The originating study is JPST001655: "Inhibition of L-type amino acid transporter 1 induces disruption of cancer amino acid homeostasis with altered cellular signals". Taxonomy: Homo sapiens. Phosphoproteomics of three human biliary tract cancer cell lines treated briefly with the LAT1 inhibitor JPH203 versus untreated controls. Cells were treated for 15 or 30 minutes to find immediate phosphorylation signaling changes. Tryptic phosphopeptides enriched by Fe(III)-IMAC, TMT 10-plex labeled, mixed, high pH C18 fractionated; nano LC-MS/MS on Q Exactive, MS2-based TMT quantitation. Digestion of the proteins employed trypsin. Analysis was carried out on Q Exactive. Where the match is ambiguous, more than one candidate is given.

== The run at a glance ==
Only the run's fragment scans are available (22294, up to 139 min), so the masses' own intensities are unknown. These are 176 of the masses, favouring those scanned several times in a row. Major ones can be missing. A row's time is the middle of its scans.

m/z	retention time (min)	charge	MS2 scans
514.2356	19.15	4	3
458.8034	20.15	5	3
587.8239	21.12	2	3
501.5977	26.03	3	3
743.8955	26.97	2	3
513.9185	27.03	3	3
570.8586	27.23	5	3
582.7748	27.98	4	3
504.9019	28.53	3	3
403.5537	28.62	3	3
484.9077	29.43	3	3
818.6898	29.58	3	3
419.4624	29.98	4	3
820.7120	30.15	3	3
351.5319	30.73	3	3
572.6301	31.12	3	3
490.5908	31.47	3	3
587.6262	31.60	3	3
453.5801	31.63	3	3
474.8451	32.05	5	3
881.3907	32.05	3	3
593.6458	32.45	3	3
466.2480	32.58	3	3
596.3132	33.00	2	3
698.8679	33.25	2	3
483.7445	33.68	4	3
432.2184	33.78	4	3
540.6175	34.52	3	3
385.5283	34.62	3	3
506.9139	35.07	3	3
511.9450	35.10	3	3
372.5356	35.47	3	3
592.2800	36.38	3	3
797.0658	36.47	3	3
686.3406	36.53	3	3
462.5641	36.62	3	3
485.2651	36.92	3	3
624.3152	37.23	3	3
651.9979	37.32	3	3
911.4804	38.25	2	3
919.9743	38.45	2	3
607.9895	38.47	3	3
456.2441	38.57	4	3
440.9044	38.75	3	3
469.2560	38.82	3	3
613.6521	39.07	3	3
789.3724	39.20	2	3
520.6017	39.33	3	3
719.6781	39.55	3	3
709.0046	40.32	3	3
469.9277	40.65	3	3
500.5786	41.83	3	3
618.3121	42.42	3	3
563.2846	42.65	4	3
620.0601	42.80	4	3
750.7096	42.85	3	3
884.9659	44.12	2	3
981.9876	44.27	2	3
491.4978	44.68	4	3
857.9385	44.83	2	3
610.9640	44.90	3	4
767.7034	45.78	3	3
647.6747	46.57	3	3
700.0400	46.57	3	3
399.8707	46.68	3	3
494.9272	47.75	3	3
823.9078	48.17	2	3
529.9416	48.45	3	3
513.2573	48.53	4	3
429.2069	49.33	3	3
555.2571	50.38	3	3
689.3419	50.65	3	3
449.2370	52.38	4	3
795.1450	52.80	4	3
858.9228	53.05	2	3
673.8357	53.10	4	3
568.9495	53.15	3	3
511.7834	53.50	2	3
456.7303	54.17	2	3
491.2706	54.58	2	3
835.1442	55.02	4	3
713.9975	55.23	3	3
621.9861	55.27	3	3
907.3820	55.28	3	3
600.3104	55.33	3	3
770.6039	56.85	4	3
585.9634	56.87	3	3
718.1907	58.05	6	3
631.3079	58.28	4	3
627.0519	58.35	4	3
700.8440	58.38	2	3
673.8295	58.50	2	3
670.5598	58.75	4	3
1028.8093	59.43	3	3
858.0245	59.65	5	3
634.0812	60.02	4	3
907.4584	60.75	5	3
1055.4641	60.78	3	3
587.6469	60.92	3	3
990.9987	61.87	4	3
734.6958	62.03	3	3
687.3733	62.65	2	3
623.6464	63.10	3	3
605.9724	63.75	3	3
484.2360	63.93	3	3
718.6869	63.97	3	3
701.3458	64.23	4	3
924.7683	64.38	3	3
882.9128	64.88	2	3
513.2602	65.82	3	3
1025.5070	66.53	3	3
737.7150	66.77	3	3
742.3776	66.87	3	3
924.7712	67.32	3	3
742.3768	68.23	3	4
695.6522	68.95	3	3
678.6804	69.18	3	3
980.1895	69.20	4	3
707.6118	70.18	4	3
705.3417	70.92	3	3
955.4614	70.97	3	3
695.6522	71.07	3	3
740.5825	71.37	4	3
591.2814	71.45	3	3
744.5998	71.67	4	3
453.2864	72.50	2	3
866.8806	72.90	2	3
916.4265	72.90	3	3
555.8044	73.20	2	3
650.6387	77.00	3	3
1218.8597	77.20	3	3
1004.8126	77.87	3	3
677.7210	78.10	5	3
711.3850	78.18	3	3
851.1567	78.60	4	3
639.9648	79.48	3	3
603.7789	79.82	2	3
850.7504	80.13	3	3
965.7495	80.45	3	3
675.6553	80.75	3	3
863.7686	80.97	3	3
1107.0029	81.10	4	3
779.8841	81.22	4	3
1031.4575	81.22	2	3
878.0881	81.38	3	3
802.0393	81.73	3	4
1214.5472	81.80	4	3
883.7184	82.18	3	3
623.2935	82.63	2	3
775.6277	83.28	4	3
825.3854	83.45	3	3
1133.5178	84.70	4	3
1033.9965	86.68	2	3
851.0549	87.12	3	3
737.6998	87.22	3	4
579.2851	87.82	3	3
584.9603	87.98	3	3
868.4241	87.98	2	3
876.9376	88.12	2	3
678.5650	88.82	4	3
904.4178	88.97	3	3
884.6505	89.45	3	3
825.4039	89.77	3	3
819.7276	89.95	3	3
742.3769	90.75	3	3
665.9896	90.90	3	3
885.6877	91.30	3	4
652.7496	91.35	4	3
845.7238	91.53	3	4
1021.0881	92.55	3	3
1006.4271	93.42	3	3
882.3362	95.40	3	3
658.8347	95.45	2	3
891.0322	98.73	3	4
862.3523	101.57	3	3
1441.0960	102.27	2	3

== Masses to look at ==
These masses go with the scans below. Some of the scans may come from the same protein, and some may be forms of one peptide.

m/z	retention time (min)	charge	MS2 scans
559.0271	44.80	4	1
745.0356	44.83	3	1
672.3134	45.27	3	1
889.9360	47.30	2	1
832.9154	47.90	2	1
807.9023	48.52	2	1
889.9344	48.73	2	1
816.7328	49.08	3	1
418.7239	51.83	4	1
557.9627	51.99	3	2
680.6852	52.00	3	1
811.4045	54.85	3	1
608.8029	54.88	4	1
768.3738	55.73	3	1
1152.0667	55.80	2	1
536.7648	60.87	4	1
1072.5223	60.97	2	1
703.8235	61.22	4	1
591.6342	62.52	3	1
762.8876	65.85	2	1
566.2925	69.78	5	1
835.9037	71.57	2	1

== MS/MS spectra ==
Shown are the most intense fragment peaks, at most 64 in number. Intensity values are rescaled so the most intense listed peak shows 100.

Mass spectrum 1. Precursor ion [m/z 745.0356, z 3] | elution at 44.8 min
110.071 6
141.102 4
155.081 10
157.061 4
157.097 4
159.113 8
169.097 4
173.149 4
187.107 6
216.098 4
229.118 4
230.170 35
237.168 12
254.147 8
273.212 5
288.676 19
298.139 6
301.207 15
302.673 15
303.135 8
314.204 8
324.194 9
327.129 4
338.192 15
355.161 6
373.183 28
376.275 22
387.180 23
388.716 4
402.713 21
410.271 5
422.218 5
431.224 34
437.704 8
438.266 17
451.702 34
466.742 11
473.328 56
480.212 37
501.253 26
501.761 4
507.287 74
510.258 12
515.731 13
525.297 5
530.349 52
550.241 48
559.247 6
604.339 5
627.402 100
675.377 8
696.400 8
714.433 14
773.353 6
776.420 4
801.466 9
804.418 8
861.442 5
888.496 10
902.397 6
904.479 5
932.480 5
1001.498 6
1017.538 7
Likeliest peptide: [TMT6plex]-AHS[Phospho]PAEGASVESSSPGPK[TMT6plex], firm
Labelled peaks:
* 376.275 = y1
* 473.328 = y2
* 237.168 = y2 2+
* 530.349 = y3
* 627.402 = y4
* 314.204 = y4 2+
* 714.433 = y5
* 801.466 = y6
* 888.496 = y7
* 1017.538 = y8
* 301.207 = b1
* 438.266 = b2
* 303.135 = b3 2+
* 773.353 = b5
* 387.180 = b5 2+
* 902.397 = b6
* 451.702 = b6 2+
* 480.212 = b7 2+
* 515.731 = b8 2+
* 559.247 = b9 2+
* 507.287 = b3-H3PO4
* 254.147 = b3-H3PO4 2+
* 604.339 = b4-H3PO4
* 302.673 = b4-H3PO4 2+
* 675.377 = b5-H3PO4
* 338.192 = b5-H3PO4 2+
* 804.418 = b6-H3PO4
* 402.713 = b6-H3PO4 2+
* 861.442 = b7-H3PO4
* 431.224 = b7-H3PO4 2+
* 932.480 = b8-H3PO4
* 466.742 = b8-H3PO4 2+
* 510.258 = b9-H3PO4 2+
* 550.241 = b9-H2O 2+
* 273.212 = a1
* 410.271 = a2
* 141.102 = internal PA-CO
* 155.081 = internal PG
* 159.113 = internal SV-CO
* 169.097 = internal PA
* 187.107 = internal SV
* 216.098 = internal GAS
* 229.118 = internal VE
* 298.139 = internal PAE
* 355.161 = internal PAEG
* 110.071 = H immonium
* 230.170 = intact tag

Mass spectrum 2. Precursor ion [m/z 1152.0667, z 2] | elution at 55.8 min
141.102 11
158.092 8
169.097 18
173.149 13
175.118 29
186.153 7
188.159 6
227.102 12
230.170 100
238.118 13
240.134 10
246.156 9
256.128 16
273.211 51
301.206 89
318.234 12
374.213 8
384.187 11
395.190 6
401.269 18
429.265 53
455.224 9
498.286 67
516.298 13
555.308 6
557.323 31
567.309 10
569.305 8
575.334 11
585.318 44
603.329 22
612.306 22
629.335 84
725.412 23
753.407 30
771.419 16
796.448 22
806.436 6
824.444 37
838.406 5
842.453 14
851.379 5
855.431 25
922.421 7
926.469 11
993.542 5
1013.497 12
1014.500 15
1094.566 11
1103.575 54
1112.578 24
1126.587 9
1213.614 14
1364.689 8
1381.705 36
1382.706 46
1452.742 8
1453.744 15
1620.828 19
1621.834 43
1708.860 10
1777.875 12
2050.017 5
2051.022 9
Likeliest peptide: [TMT6plex]-AQSS[Phospho]PAAPASLSAPEPASQAR, good
Labelled peaks:
* 175.118 = y1
* 246.156 = y2
* 374.213 = y3
* 629.335 = y6
* 855.431 = y8
* 926.469 = y9
* 1013.497 = y10
* 1126.587 = y11
* 1213.614 = y12
* 1381.705 = y14
* 1452.742 = y15
* 1620.828 = y17
* 301.206 = b1
* 429.265 = b2
* 516.298 = b3
* 851.379 = b6
* 922.421 = b7
* 158.092 = y1-NH3
* 612.306 = y6-NH3
* 838.406 = y8-NH3
* 1364.689 = y14-NH3
* 498.286 = b3-H2O
* 585.318 = b4-H3PO4
* 753.407 = b6-H3PO4
* 824.444 = b7-H3PO4
* 273.211 = a1
* 401.269 = a2
* 141.102 = internal PA-CO
* 169.097 = internal PA
* 227.102 = internal PE
* 238.118 = internal PAS-H2O
* 240.134 = internal PAA
* 256.128 = internal PAS
* 384.187 = internal PASQ
* 395.190 = internal APEP
* 455.224 = internal PASQA
* 230.170 = intact tag
* 1014.500 = y10 isotope
* 1382.706 = y14 isotope

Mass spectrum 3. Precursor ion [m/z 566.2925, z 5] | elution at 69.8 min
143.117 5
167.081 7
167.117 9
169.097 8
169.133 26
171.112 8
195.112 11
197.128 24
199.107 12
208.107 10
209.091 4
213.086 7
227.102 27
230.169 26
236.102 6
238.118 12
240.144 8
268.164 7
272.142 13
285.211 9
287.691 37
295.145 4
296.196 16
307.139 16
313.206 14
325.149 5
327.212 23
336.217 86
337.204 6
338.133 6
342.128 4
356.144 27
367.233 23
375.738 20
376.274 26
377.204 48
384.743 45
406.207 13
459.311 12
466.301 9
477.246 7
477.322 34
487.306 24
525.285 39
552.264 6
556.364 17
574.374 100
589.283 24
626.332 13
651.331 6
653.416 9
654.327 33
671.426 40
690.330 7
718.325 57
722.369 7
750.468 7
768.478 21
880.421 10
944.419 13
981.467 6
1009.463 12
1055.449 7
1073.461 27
Likeliest peptide: [TMT6plex]-M[Oxidation]PDEPEEPVVAVSS[Phospho]PAVPPPTK[TMT6plex], fair or [TMT6plex]-M[Oxidation]PDEPEEPVVAVS[Phospho]SPAVPPPTK[TMT6plex], speculative
Labelled peaks, assuming the first:
* 376.274 = y1
* 477.322 = y2
* 574.374 = y3
* 287.691 = y3 2+
* 671.426 = y4
* 336.217 = y4 2+
* 768.478 = y5
* 384.743 = y5 2+
* 377.204 = b1
* 589.283 = b3
* 718.325 = b4
* 944.419 = b6
* 1073.461 = b7
* 459.311 = y2-H2O
* 556.364 = y3-H2O
* 653.416 = y4-H2O
* 327.212 = y4-H2O 2+
* 750.468 = y5-H2O
* 375.738 = y5-H2O 2+
* 525.285 = b3-CH4SO
* 654.327 = b4-CH4SO
* 880.421 = b6-CH4SO
* 1009.463 = b7-CH4SO
* 1055.449 = b7-H2O
* 690.330 = a4
* 143.117 = internal VA-CO
* 167.117 = internal PP-CO
* 169.097 = internal PA
* 169.133 = internal PV-CO
* 171.112 = internal VA
* 195.112 = internal PP
* 197.128 = internal PV
* 199.107 = internal PT
* 209.091 = internal EP-H2O
* 213.086 = internal PD
* 227.102 = internal EP
* 268.164 = internal PAV
* 296.196 = internal PVV
* 338.133 = internal EPE-H2O
* 342.128 = internal PDE
* 356.144 = internal EPE
* 367.233 = internal PVVA
* 466.301 = internal PVVAV
* 552.264 = internal PEEPV
* 651.331 = internal PEEPVV
* 230.169 = intact tag

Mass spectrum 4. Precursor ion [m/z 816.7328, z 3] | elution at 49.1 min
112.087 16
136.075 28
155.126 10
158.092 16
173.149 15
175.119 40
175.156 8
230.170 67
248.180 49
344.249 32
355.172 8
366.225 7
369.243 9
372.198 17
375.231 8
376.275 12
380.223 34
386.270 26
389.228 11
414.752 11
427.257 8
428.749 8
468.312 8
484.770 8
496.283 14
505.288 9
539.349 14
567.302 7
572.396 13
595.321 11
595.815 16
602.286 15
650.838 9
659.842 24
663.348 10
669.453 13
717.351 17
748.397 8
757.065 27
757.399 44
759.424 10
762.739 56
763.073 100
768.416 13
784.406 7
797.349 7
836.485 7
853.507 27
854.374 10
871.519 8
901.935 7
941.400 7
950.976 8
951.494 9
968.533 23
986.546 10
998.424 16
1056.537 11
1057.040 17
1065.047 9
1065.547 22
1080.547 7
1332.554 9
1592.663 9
Likeliest peptide: [TMT6plex]-RVALS[Phospho]DDETK[TMT6plex]ETENM[Oxidation]R, good
Labelled peaks:
* 175.119 = y1
* 386.270 = b1
* 669.453 = b4
* 951.494 = b6
* 158.092 = y1-NH3
* 372.198 = y3-CH4SO
* 602.286 = y5-CH4SO
* 468.312 = b2-NH3
* 539.349 = b3-NH3
* 853.507 = b6-H3PO4
* 427.257 = b6-H3PO4 2+
* 968.533 = b7-H3PO4
* 484.770 = b7-H3PO4 2+
* 112.087 = R-NH3 immonium
* 230.170 = intact tag

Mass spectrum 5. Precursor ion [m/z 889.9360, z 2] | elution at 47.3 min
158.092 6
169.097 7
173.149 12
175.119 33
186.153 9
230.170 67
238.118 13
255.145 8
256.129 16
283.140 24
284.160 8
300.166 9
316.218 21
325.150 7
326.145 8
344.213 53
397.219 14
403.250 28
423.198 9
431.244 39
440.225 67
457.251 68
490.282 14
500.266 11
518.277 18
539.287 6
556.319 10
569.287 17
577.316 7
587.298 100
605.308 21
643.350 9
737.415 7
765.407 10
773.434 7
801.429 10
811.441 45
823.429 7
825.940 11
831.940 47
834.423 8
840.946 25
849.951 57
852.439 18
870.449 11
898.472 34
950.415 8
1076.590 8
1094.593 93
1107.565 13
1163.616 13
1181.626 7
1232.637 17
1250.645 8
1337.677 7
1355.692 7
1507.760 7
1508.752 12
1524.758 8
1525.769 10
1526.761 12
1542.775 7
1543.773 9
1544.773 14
Likeliest peptide: [TMT6plex]-NSSS[Phospho]PVSPASVPGQR, fair or [TMT6plex]-NSSSPVS[Phospho]PASVPGQR, speculative
Labelled peaks, assuming the first:
* 175.119 = y1
* 457.251 = y4
* 556.319 = y5
* 643.350 = y6
* 811.441 = y8
* 898.472 = y9
* 1094.593 = y11
* 344.213 = b1
* 431.244 = b2
* 518.277 = b3
* 158.092 = y1-NH3
* 440.225 = y4-NH3
* 397.219 = y8-H2O 2+
* 1076.590 = y11-H2O
* 1163.616 = y12-H3PO4
* 1250.645 = y13-H3PO4
* 1337.677 = y14-H3PO4
* 500.266 = b3-H2O
* 587.298 = b4-H3PO4
* 870.449 = b7-H3PO4
* 950.415 = b7-H2O
* 316.218 = a1
* 403.250 = a2
* 490.282 = a3
* 840.946 = parent-H3PO4 2+
* 169.097 = internal PA
* 238.118 = internal SPA-H2O
* 256.129 = internal SPA
* 283.140 = internal PGQ
* 284.160 = internal PVS
* 230.170 = intact tag

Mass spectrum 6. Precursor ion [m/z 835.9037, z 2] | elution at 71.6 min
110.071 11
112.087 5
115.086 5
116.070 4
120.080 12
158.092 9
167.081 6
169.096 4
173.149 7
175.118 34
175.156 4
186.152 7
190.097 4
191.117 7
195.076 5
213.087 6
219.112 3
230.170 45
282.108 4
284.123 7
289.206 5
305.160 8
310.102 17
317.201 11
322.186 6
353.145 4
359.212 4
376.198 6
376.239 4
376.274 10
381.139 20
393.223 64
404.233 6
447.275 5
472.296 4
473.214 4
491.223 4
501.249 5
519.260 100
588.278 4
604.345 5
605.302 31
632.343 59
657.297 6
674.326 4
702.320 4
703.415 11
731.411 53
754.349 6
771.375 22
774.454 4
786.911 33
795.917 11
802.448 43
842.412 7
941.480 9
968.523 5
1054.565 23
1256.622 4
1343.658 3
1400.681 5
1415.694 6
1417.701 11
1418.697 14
Likeliest peptide: unassigned

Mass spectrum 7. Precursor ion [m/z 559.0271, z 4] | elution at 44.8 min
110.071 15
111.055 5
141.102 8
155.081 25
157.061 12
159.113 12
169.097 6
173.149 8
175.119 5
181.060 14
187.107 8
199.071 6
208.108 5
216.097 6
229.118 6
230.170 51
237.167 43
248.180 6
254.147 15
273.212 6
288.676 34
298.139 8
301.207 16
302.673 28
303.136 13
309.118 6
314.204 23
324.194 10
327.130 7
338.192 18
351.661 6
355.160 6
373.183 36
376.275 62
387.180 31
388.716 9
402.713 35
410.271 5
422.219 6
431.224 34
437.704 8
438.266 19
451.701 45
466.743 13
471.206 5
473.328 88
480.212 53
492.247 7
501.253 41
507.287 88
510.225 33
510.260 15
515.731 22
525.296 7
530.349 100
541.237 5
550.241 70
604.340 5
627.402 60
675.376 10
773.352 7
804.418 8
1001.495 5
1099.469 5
The same neutral mass as scan 1, in a different charge state and at about the same time. The peaks in common include scan 1's b7 2+, b8 2+, y1, y2, y2 2+, y3, y4 and y4 2+.
Likeliest peptide: [TMT6plex]-AHS[Phospho]PAEGASVESSSPGPK[TMT6plex], firm
Labelled peaks:
* 376.275 = y1
* 473.328 = y2
* 237.167 = y2 2+
* 530.349 = y3
* 627.402 = y4
* 314.204 = y4 2+
* 301.207 = b1
* 438.266 = b2
* 303.136 = b3 2+
* 351.661 = b4 2+
* 773.352 = b5
* 387.180 = b5 2+
* 451.701 = b6 2+
* 480.212 = b7 2+
* 515.731 = b8 2+
* 507.287 = b3-H3PO4
* 254.147 = b3-H3PO4 2+
* 604.340 = b4-H3PO4
* 302.673 = b4-H3PO4 2+
* 675.376 = b5-H3PO4
* 338.192 = b5-H3PO4 2+
* 804.418 = b6-H3PO4
* 402.713 = b6-H3PO4 2+
* 431.224 = b7-H3PO4 2+
* 471.206 = b7-H2O 2+
* 466.743 = b8-H3PO4 2+
* 1099.469 = b9-H2O
* 510.260 = b9-H3PO4 2+
* 550.241 = b9-H2O 2+
* 273.212 = a1
* 410.271 = a2
* 141.102 = internal PA-CO
* 155.081 = internal PG
* 159.113 = internal SV-CO
* 169.097 = internal PA
* 187.107 = internal SV
* 216.097 = internal GAS
* 229.118 = internal VE
* 298.139 = internal PAE
* 355.160 = internal PAEG
* 110.071 = H immonium
* 230.170 = intact tag

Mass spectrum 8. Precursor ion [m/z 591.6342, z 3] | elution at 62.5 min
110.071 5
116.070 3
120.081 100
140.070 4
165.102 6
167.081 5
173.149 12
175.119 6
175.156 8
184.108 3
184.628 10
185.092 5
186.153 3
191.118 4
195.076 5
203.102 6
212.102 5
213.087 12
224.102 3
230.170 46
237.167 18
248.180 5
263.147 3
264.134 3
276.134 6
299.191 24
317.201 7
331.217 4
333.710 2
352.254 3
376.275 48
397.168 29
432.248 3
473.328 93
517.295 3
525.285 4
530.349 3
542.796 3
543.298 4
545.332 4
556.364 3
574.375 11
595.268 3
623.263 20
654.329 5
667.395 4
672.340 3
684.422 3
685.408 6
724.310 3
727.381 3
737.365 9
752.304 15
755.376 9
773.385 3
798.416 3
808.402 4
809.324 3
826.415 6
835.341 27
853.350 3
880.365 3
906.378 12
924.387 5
Likeliest peptide: [TMT6plex]-S[Phospho]PEETAFQTPK[TMT6plex], firm
Labelled peaks:
* 376.275 = y1
* 473.328 = y2
* 237.167 = y2 2+
* 574.375 = y3
* 397.168 = b1
* 623.263 = b3
* 752.304 = b4
* 853.350 = b5
* 924.387 = b6
* 556.364 = y3-H2O
* 684.422 = y4-H2O
* 685.408 = y4-NH3
* 525.285 = b3-H3PO4
* 654.329 = b4-H3PO4
* 755.376 = b5-H3PO4
* 835.341 = b5-H2O
* 826.415 = b6-H3PO4
* 906.378 = b6-H2O
* 595.268 = a3
* 724.310 = a4
* 276.134 = internal FQ
* 120.081 = F immonium
* 230.170 = intact tag

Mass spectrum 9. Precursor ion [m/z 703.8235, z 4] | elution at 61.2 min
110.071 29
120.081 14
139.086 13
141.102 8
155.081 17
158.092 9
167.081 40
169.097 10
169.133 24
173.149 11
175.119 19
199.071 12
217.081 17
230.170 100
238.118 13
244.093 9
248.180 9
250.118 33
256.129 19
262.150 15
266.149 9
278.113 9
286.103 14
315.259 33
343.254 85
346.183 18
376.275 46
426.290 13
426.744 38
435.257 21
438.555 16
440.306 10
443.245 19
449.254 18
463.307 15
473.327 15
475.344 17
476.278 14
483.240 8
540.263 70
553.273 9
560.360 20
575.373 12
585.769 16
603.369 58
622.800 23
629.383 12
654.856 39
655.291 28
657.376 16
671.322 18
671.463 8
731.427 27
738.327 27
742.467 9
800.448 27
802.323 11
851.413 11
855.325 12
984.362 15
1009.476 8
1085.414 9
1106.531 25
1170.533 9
Likeliest peptide: [TMT6plex]-IPYQS[Phospho]PVSSSESAPGTIM[Oxidation]N[Deamidated]GHGGGR, good
Labelled peaks:
* 175.119 = y1
* 346.183 = y4
* 483.240 = y5
* 540.263 = y6
* 655.291 = y7
* 802.323 = y8
* 1170.533 = y12
* 585.769 = y12 2+
* 343.254 = b1
* 440.306 = b2
* 603.369 = b3
* 731.427 = b4
* 158.092 = y1-NH3
* 738.327 = y8-CH4SO
* 851.413 = y9-CH4SO
* 1009.476 = y11-CH4SO
* 1106.531 = y12-CH4SO
* 800.448 = b5-H3PO4
* 315.259 = a1
* 575.373 = a3
* 238.118 = internal SAP-H2O
* 256.129 = internal SAP
* 110.071 = H immonium
* 230.170 = intact tag

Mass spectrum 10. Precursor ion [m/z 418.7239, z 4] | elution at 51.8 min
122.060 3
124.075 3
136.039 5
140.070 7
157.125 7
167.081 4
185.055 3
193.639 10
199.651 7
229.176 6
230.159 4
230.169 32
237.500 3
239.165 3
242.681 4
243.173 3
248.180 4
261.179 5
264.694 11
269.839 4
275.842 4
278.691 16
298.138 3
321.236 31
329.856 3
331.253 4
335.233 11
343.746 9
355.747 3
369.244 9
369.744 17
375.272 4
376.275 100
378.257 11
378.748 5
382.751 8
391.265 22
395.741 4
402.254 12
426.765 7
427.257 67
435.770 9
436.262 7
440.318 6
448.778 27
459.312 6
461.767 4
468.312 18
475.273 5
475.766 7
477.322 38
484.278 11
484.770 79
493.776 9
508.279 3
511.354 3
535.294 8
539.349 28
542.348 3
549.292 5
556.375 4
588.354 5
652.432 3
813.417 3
Likeliest peptide: [TMT6plex]-RVALS[Phospho]DDETK[TMT6plex], firm
Labelled peaks:
* 376.275 = y1
* 477.322 = y2
* 239.165 = y2 2+
* 193.639 = b1 2+
* 243.173 = b2 2+
* 556.375 = b3
* 278.691 = b3 2+
* 335.233 = b4 2+
* 459.312 = y2-H2O
* 230.159 = y2-H2O 2+
* 588.354 = y3-H2O
* 468.312 = b2-NH3
* 539.349 = b3-NH3
* 652.432 = b4-NH3
* 369.744 = b5-H3PO4 2+
* 427.257 = b6-H3PO4 2+
* 484.770 = b7-H3PO4 2+
* 549.292 = b8-H3PO4 2+
* 230.169 = intact tag

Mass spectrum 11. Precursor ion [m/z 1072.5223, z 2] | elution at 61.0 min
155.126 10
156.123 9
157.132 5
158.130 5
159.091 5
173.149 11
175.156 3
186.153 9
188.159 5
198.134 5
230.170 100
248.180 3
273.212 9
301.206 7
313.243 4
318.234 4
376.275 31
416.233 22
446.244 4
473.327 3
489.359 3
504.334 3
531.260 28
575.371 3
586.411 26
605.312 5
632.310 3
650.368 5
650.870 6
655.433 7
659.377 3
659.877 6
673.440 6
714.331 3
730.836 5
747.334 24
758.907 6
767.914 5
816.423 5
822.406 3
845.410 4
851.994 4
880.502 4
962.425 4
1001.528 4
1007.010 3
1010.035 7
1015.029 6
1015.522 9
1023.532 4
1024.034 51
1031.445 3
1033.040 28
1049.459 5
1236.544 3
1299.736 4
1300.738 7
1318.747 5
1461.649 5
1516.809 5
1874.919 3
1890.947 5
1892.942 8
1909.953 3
Likeliest peptide: [TMT6plex]-ADDTDSQSWRS[Phospho]PLK[TMT6plex], good or [TMT6plex]-ADDTDSQS[Phospho]WRSPLK[TMT6plex], speculative
Labelled peaks, assuming the first:
* 376.275 = y1
* 489.359 = y2
* 586.411 = y3
* 301.206 = b1
* 416.233 = b2
* 531.260 = b3
* 632.310 = b4
* 747.334 = b5
* 962.425 = b7
* 1049.459 = b8
* 655.433 = y4-H3PO4
* 1299.736 = y9-H3PO4
* 650.368 = y9-H3PO4 2+
* 1031.445 = b8-H2O
* 730.836 = b11-H3PO4 2+
* 273.212 = a1
* 1023.532 = parent-H3PO4 2+
* 159.091 = W immonium
* 230.170 = intact tag
* 650.870 = y9-H3PO4 2+ isotope

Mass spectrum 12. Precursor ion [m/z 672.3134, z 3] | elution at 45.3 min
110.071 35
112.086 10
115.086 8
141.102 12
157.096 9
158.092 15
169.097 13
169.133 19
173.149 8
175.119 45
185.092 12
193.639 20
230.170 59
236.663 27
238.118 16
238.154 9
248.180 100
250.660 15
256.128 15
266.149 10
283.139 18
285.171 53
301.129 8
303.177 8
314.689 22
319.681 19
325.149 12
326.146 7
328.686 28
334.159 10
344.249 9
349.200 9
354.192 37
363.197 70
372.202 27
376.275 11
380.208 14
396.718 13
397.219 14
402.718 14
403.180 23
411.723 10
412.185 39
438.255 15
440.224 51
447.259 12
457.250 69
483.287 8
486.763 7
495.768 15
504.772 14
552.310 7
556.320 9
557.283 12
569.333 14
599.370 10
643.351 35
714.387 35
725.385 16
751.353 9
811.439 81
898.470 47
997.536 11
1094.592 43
Likeliest peptide: [TMT6plex]-RNS[Phospho]SS[Phospho]PVSPASVPGQR, firm
Labelled peaks:
* 175.119 = y1
* 303.177 = y2
* 457.250 = y4
* 556.320 = y5
* 643.351 = y6
* 714.387 = y7
* 811.439 = y8
* 898.470 = y9
* 997.536 = y10
* 1094.592 = y11
* 193.639 = b1 2+
* 250.660 = b2 2+
* 334.159 = b3 2+
* 158.092 = y1-NH3
* 440.224 = y4-NH3
* 397.219 = y8-H2O 2+
* 483.287 = b2-NH3
* 569.333 = b3-H3PO4
* 285.171 = b3-H3PO4 2+
* 328.686 = b4-H3PO4 2+
* 412.185 = b5-H3PO4 2+
* 141.102 = internal PA-CO
* 157.096 = internal SP-CO
* 169.097 = internal PA
* 185.092 = internal SP
* 238.118 = internal SPA-H2O
* 256.128 = internal SPA
* 283.139 = internal PGQ
* 112.086 = R-NH3 immonium
* 230.170 = intact tag

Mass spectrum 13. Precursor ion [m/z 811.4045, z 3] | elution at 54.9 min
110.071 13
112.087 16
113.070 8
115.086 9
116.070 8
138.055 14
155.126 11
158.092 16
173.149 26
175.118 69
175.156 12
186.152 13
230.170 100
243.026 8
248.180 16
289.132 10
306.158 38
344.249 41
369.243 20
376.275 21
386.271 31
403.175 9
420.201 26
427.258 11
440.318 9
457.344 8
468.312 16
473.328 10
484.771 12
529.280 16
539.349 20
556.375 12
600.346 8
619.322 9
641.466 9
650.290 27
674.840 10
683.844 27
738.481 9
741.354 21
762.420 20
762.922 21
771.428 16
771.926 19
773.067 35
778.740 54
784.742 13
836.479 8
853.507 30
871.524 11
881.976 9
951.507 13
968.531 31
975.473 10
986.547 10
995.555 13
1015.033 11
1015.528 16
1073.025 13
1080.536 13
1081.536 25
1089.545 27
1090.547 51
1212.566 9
Likeliest peptide: [TMT6plex]-RVALS[Phospho]DDETK[TMT6plex]ETENMR, firm
Labelled peaks:
* 175.118 = y1
* 306.158 = y2
* 420.201 = y3
* 650.290 = y5
* 619.322 = y8 2+
* 683.844 = y9 2+
* 741.354 = y10 2+
* 386.271 = b1
* 556.375 = b3
* 158.092 = y1-NH3
* 289.132 = y2-NH3
* 403.175 = y3-NH3
* 674.840 = y9-H2O 2+
* 468.312 = b2-NH3
* 539.349 = b3-NH3
* 738.481 = b5-H3PO4
* 853.507 = b6-H3PO4
* 427.258 = b6-H3PO4 2+
* 968.531 = b7-H3PO4
* 484.771 = b7-H3PO4 2+
* 1015.033 = b14-H3PO4 2+
* 457.344 = a2
* 778.740 = parent-H3PO4 3+
* 112.087 = R-NH3 immonium
* 230.170 = intact tag
* 1015.528 = b14-H3PO4 2+ isotope

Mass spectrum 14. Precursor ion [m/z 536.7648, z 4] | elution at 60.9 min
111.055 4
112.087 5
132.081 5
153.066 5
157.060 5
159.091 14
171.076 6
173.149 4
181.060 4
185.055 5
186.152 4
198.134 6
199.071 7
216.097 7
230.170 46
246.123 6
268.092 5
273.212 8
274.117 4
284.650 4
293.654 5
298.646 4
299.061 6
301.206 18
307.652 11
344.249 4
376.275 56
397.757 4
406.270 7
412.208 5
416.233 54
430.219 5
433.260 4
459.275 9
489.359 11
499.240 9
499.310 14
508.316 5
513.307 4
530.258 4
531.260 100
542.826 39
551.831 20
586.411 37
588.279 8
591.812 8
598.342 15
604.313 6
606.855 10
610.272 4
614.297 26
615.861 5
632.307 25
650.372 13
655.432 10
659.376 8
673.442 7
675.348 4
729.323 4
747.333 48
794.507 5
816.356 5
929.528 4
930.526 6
The same neutral mass as scan 11, in a different charge state and at about the same time. Shared peaks include that scan's b1, b2, b3, b4, b5, y1, y2 and y3.
Likeliest peptide: [TMT6plex]-ADDTDSQSWRS[Phospho]PLK[TMT6plex], good or [TMT6plex]-ADDTDSQS[Phospho]WRSPLK[TMT6plex], speculative
Labelled peaks, assuming the first:
* 376.275 = y1
* 489.359 = y2
* 586.411 = y3
* 591.812 = y7 2+
* 301.206 = b1
* 416.233 = b2
* 531.260 = b3
* 632.307 = b4
* 747.333 = b5
* 655.432 = y4-H3PO4
* 406.270 = y5-H3PO4 2+
* 499.310 = y6-H3PO4 2+
* 542.826 = y7-H3PO4 2+
* 606.855 = y8-H3PO4 2+
* 650.372 = y9-H3PO4 2+
* 614.297 = b4-H2O
* 729.323 = b5-H2O
* 816.356 = b6-H2O
* 273.212 = a1
* 604.313 = a4
* 216.097 = internal SQ
* 246.123 = internal SW-CO
* 274.117 = internal SW
* 412.208 = internal SWR-H2O
* 430.219 = internal SWR
* 112.087 = R-NH3 immonium
* 159.091 = W immonium
* 230.170 = intact tag

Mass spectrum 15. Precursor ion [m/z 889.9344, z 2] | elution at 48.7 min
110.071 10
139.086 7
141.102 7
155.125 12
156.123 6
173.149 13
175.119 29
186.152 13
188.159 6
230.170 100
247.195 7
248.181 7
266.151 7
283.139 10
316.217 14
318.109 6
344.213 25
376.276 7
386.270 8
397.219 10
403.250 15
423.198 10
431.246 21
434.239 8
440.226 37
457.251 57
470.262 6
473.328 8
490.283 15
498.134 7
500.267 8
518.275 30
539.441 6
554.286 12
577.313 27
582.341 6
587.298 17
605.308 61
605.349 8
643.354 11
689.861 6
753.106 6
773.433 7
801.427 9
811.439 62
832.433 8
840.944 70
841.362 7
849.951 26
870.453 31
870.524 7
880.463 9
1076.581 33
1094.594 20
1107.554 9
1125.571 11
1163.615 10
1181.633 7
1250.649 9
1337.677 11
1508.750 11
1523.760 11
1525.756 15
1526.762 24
Against scan 12, the neutral mass is about 236.06 Da lighter. Recurring here: that scan's y1, y4, y6 and y8.
Likeliest peptide: [TMT6plex]-NSSSPVS[Phospho]PASVPGQR, firm
Labelled peaks:
* 175.119 = y1
* 457.251 = y4
* 643.354 = y6
* 811.439 = y8
* 344.213 = b1
* 431.246 = b2
* 518.275 = b3
* 605.308 = b4
* 801.427 = b6
* 440.226 = y4-NH3
* 397.219 = y8-H2O 2+
* 880.463 = y9-H3PO4
* 1076.581 = y11-H3PO4
* 1163.615 = y12-H3PO4
* 1250.649 = y13-H3PO4
* 1337.677 = y14-H3PO4
* 500.267 = b3-H2O
* 587.298 = b4-H2O
* 870.453 = b7-H3PO4
* 1125.571 = b10-H3PO4
* 316.217 = a1
* 403.250 = a2
* 490.283 = a3
* 577.313 = a4
* 773.433 = a6
* 840.944 = parent-H3PO4 2+
* 283.139 = internal PGQ
* 230.170 = intact tag

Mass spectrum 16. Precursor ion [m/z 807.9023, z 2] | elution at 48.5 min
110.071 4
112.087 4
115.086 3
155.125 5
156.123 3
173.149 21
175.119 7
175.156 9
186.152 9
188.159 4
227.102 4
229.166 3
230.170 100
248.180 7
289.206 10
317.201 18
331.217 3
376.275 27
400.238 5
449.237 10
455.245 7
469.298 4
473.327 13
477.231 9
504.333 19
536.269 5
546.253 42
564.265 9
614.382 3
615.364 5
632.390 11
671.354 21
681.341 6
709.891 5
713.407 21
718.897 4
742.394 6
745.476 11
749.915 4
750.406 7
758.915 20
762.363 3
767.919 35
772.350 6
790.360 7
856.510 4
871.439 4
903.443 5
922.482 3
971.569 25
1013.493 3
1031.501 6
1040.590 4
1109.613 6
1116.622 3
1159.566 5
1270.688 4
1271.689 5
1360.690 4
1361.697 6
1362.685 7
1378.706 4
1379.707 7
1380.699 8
Likeliest peptide: [TMT6plex]-SC[Carbamidomethyl]S[Phospho]PELQQK[TMT6plex], firm
Labelled peaks:
* 376.275 = y1
* 504.333 = y2
* 632.390 = y3
* 745.476 = y4
* 971.569 = y6
* 317.201 = b1
* 477.231 = b2
* 614.382 = y3-H2O
* 615.364 = y3-NH3
* 856.510 = y5-H2O
* 1040.590 = y7-H3PO4
* 546.253 = b3-H3PO4
* 772.350 = b5-H3PO4
* 1013.493 = b7-H3PO4
* 289.206 = a1
* 449.237 = a2
* 758.915 = parent-H3PO4 2+
* 230.170 = intact tag

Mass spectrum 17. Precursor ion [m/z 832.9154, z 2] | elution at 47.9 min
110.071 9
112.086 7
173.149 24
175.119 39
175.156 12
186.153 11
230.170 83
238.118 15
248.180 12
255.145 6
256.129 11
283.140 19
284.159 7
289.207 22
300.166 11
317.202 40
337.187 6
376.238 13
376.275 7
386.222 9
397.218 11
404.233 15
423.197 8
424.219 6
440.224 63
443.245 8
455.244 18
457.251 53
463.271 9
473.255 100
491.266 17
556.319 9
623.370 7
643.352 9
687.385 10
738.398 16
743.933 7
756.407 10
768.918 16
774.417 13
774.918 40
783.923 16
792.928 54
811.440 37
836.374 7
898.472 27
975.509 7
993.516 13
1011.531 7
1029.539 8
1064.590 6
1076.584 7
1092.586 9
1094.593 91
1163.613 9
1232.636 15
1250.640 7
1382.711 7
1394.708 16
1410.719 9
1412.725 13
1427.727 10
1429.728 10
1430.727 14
Against scan 15, the neutral mass is about 114.04 Da lighter. Recurring here: that scan's y1, y4, y6 and y8. Moved by the same mass: that scan's b2 to 317.202 (b1 here), b3 to 404.233 (b2 here).
Likeliest peptide: [TMT6plex]-SSS[Phospho]PVSPASVPGQR, fair or [TMT6plex]-SSSPVS[Phospho]PASVPGQR, speculative
Labelled peaks, assuming the first:
* 175.119 = y1
* 457.251 = y4
* 556.319 = y5
* 643.352 = y6
* 811.440 = y8
* 898.472 = y9
* 1094.593 = y11
* 317.202 = b1
* 404.233 = b2
* 440.224 = y4-NH3
* 397.218 = y8-H2O 2+
* 1076.584 = y11-H2O
* 1163.613 = y12-H3PO4
* 1250.640 = y13-H3PO4
* 386.222 = b2-H2O
* 473.255 = b3-H3PO4
* 756.407 = b6-H3PO4
* 836.374 = b6-H2O
* 1011.531 = b9-H3PO4
* 289.207 = a1
* 376.238 = a2
* 783.923 = parent-H3PO4 2+
* 238.118 = internal SPA-H2O
* 256.129 = internal SPA
* 283.140 = internal PGQ
* 284.159 = internal PVS
* 112.086 = R-NH3 immonium
* 230.170 = intact tag

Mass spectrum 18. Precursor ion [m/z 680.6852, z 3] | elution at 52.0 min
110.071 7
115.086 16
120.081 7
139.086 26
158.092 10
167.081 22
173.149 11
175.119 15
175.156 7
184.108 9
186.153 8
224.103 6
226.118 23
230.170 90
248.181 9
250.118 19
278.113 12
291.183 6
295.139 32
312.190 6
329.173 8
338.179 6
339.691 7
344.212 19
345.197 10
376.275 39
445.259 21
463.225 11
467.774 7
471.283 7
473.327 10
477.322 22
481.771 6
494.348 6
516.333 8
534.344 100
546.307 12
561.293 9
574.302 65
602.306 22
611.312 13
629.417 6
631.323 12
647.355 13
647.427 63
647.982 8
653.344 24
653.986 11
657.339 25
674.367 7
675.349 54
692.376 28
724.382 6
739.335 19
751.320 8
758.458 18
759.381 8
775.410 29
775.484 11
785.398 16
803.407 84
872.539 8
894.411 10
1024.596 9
Likeliest peptide: [TMT6plex]-NTETQPTS[Phospho]PQLGTK[TMT6plex], good
Labelled peaks:
* 376.275 = y1
* 477.322 = y2
* 534.344 = y3
* 647.427 = y4
* 775.484 = y5
* 872.539 = y6
* 344.212 = b1
* 445.259 = b2
* 574.302 = b3
* 675.349 = b4
* 803.407 = b5
* 516.333 = y3-H2O
* 629.417 = y4-H2O
* 758.458 = y5-NH3
* 471.283 = y7-H3PO4 2+
* 657.339 = b4-H2O
* 785.398 = b5-H2O
* 546.307 = a3
* 647.355 = a4
* 775.410 = a5
* 226.118 = internal QP
* 230.170 = intact tag

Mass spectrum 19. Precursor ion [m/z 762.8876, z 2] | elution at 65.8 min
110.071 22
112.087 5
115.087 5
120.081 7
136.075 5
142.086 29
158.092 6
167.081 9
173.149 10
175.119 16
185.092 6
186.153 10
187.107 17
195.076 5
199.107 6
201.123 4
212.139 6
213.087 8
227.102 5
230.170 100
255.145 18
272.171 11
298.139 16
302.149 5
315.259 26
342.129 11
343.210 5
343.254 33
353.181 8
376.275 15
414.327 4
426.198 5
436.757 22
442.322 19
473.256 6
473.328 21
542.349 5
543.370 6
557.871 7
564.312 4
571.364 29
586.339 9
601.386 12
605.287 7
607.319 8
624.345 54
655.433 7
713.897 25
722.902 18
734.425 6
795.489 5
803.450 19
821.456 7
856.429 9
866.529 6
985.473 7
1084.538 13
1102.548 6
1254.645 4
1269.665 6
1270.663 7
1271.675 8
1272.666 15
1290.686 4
Likeliest peptide: [TMT6plex]-IVEYS[Phospho]PPSAPR, firm
Labelled peaks:
* 175.119 = y1
* 272.171 = y2
* 343.210 = y3
* 624.345 = y6
* 343.254 = b1
* 442.322 = b2
* 571.364 = b3
* 734.425 = b4
* 158.092 = y1-NH3
* 255.145 = y2-NH3
* 607.319 = y6-NH3
* 856.429 = y8-H3PO4
* 985.473 = y9-H3PO4
* 1084.538 = y10-H3PO4
* 803.450 = b5-H3PO4
* 315.259 = a1
* 414.327 = a2
* 543.370 = a3
* 713.897 = parent-H3PO4 2+
* 353.181 = internal PPSA
* 112.087 = R-NH3 immonium
* 136.075 = Y immonium
* 230.170 = intact tag

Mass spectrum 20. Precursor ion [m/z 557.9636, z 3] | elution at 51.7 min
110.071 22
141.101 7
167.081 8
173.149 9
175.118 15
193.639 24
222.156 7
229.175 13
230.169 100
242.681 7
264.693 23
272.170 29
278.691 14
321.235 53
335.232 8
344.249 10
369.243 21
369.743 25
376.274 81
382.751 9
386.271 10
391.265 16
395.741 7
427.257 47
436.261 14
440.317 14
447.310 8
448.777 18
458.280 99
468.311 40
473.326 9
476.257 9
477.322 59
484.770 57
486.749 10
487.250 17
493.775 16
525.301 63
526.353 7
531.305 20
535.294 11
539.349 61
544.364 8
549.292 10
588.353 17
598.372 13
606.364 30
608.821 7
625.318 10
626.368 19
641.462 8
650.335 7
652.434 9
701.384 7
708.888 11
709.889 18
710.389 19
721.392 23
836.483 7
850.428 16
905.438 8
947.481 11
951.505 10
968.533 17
The same neutral mass as scan 10, in a different charge state and at about the same time. The peaks in common include that scan's b1 2+, b3 2+, b4 2+, y1 and y2.
Likeliest peptide: [TMT6plex]-RVALS[Phospho]DDETK[TMT6plex], firm
Labelled peaks:
* 376.274 = y1
* 477.322 = y2
* 606.364 = y3
* 721.392 = y4
* 386.271 = b1
* 193.639 = b1 2+
* 278.691 = b3 2+
* 335.232 = b4 2+
* 588.353 = y3-H2O
* 905.438 = y6-H3PO4
* 468.311 = b2-NH3
* 539.349 = b3-NH3
* 652.434 = b4-NH3
* 369.743 = b5-H3PO4 2+
* 427.257 = b6-H3PO4 2+
* 968.533 = b7-H3PO4
* 484.770 = b7-H3PO4 2+
* 549.292 = b8-H3PO4 2+
* 525.301 = parent-H3PO4 3+
* 230.169 = intact tag

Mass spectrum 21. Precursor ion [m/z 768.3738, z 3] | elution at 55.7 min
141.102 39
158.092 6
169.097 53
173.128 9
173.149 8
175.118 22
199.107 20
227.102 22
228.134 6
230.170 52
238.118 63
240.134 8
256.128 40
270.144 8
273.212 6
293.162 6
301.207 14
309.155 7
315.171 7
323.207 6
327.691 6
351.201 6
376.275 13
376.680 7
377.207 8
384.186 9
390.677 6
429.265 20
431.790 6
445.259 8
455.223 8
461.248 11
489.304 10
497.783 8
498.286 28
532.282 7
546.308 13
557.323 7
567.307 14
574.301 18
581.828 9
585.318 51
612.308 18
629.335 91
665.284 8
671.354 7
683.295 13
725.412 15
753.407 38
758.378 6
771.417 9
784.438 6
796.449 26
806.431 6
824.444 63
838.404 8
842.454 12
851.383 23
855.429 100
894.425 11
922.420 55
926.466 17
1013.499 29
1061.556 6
Same neutral mass as scan 2, in a different charge state and at about the same time. A modification may sit on another residue here, which would move the fragments between the two sites. Recurring here: that scan's b2, b6, b7, y1, y6, y8, y9 and y10.
Likeliest peptide: [TMT6plex]-AQS[Phospho]SPAAPASLSAPEPASQAR, fair or [TMT6plex]-AQSS[Phospho]PAAPASLSAPEPASQAR, speculative
Labelled peaks, assuming the first:
* 175.118 = y1
* 461.248 = y4
* 532.282 = y5
* 629.335 = y6
* 315.171 = y6 2+
* 758.378 = y7
* 855.429 = y8
* 926.466 = y9
* 1013.499 = y10
* 301.207 = b1
* 429.265 = b2
* 683.295 = b4
* 851.383 = b6
* 922.420 = b7
* 158.092 = y1-NH3
* 612.308 = y6-NH3
* 838.404 = y8-NH3
* 455.223 = y9-NH3 2+
* 498.286 = b3-H3PO4
* 585.318 = b4-H3PO4
* 665.284 = b4-H2O
* 753.407 = b6-H3PO4
* 824.444 = b7-H3PO4
* 273.212 = a1
* 894.425 = a7
* 141.102 = internal PA-CO
* 169.097 = internal PA
* 199.107 = internal PE-CO
* 227.102 = internal PE
* 238.118 = internal SPA-H2O
* 240.134 = internal PAA
* 256.128 = internal SPA
* 384.186 = internal PASQ
* 230.170 = intact tag

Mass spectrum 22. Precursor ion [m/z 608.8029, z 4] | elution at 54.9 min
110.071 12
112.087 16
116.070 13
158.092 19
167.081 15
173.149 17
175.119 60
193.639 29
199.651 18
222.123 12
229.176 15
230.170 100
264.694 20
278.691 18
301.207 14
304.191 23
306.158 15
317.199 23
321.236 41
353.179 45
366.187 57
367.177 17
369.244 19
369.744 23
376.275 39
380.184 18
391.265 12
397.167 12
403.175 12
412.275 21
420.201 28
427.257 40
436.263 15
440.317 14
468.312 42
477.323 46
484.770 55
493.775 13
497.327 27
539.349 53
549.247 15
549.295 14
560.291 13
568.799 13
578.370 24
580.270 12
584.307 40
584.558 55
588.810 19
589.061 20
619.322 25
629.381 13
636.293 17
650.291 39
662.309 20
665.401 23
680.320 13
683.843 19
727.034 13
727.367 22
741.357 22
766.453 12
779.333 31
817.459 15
The same neutral mass as scan 13, at another charge and at about the same time. The peaks in common include scan 13's y1, y2, y3, y5, y8 2+, y9 2+ and y10 2+.
Likeliest peptide: [TMT6plex]-RVALS[Phospho]DDETK[TMT6plex]ETENMR, firm
Labelled peaks:
* 175.119 = y1
* 306.158 = y2
* 420.201 = y3
* 549.247 = y4
* 650.291 = y5
* 779.333 = y6
* 568.799 = y7 2+
* 619.322 = y8 2+
* 683.843 = y9 2+
* 741.357 = y10 2+
* 193.639 = b1 2+
* 278.691 = b3 2+
* 158.092 = y1-NH3
* 403.175 = y3-NH3
* 560.291 = y7-NH3 2+
* 468.312 = b2-NH3
* 539.349 = b3-NH3
* 369.744 = b5-H3PO4 2+
* 427.257 = b6-H3PO4 2+
* 484.770 = b7-H3PO4 2+
* 549.295 = b8-H3PO4 2+
* 584.307 = parent-H3PO4 4+
* 112.087 = R-NH3 immonium
* 230.170 = intact tag
* 584.558 = parent-H3PO4 4+ isotope

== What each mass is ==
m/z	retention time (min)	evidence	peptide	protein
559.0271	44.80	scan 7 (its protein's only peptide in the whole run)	[TMT6plex]-AHS[Phospho]PAEGASVESSSPGPK[TMT6plex]	FLCN (rests on one peptide)
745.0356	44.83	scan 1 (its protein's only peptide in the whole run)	[TMT6plex]-AHS[Phospho]PAEGASVESSSPGPK[TMT6plex]	FLCN (rests on one peptide)
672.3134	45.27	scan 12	[TMT6plex]-RNS[Phospho]SS[Phospho]PVSPASVPGQR	IRF2BPL
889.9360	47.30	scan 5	[TMT6plex]-NSSS[Phospho]PVSPASVPGQR (site uncertain)	IRF2BPL
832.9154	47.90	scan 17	[TMT6plex]-SSS[Phospho]PVSPASVPGQR (site uncertain)	IRF2BPL
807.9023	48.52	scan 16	[TMT6plex]-SC[Carbamidomethyl]S[Phospho]PELQQK[TMT6plex]	CBR1
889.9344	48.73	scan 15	[TMT6plex]-NSSSPVS[Phospho]PASVPGQR	IRF2BPL
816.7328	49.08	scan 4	[TMT6plex]-RVALS[Phospho]DDETK[TMT6plex]ETENM[Oxidation]R	POLD3
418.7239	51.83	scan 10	[TMT6plex]-RVALS[Phospho]DDETK[TMT6plex]	POLD3
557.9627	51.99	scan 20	[TMT6plex]-RVALS[Phospho]DDETK[TMT6plex]	POLD3
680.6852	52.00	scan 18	[TMT6plex]-NTETQPTS[Phospho]PQLGTK[TMT6plex]	BRD1
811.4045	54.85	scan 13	[TMT6plex]-RVALS[Phospho]DDETK[TMT6plex]ETENMR	POLD3
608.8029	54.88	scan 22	[TMT6plex]-RVALS[Phospho]DDETK[TMT6plex]ETENMR	POLD3
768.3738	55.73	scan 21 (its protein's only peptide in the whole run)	[TMT6plex]-AQS[Phospho]SPAAPASLSAPEPASQAR (site uncertain)	HDAC7 (rests on one peptide)
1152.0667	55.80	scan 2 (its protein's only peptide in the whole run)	[TMT6plex]-AQSS[Phospho]PAAPASLSAPEPASQAR	HDAC7 (rests on one peptide)
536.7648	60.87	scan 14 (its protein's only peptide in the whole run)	[TMT6plex]-ADDTDSQSWRS[Phospho]PLK[TMT6plex] (site uncertain)	FLNB (rests on one peptide)
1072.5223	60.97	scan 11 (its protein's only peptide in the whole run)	[TMT6plex]-ADDTDSQSWRS[Phospho]PLK[TMT6plex] (site uncertain)	FLNB (rests on one peptide)
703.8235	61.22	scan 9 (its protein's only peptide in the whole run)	[TMT6plex]-IPYQS[Phospho]PVSSSESAPGTIM[Oxidation]N[Deamidated]GHGGGR	UBAP2 (rests on one peptide)
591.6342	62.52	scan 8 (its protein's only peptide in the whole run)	[TMT6plex]-S[Phospho]PEETAFQTPK[TMT6plex]	NDC1 (rests on one peptide)
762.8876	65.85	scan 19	[TMT6plex]-IVEYS[Phospho]PPSAPR	BRD1 (or a close relative)
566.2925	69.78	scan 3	[TMT6plex]-M[Oxidation]PDEPEEPVVAVSS[Phospho]PAVPPPTK[TMT6plex] (site uncertain)	BRD4
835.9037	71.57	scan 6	unassigned	-

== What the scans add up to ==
- Scans 4, 10, 13, 20 and 22: 2 peptides of DNA polymerase delta subunit 3 (POLD3, Q15054). These scans cover residues 303-318 of its 466 residues.
- Scans 5, 12, 15 and 17: 3 peptides of Probable E3 ubiquitin-protein ligase IRF2BPL (IRF2BPL, Q9H1B7). These scans cover residues 655-670 of its 796 residues.
- Scans 18 and 19: 2 peptides of Isoform 2 of Bromodomain-containing protein 1 (BRD1, O95696-2). These scans cover residues 124-134 and 899-912 of its 1189 residues. 1 of the peptides could also come from a close relative.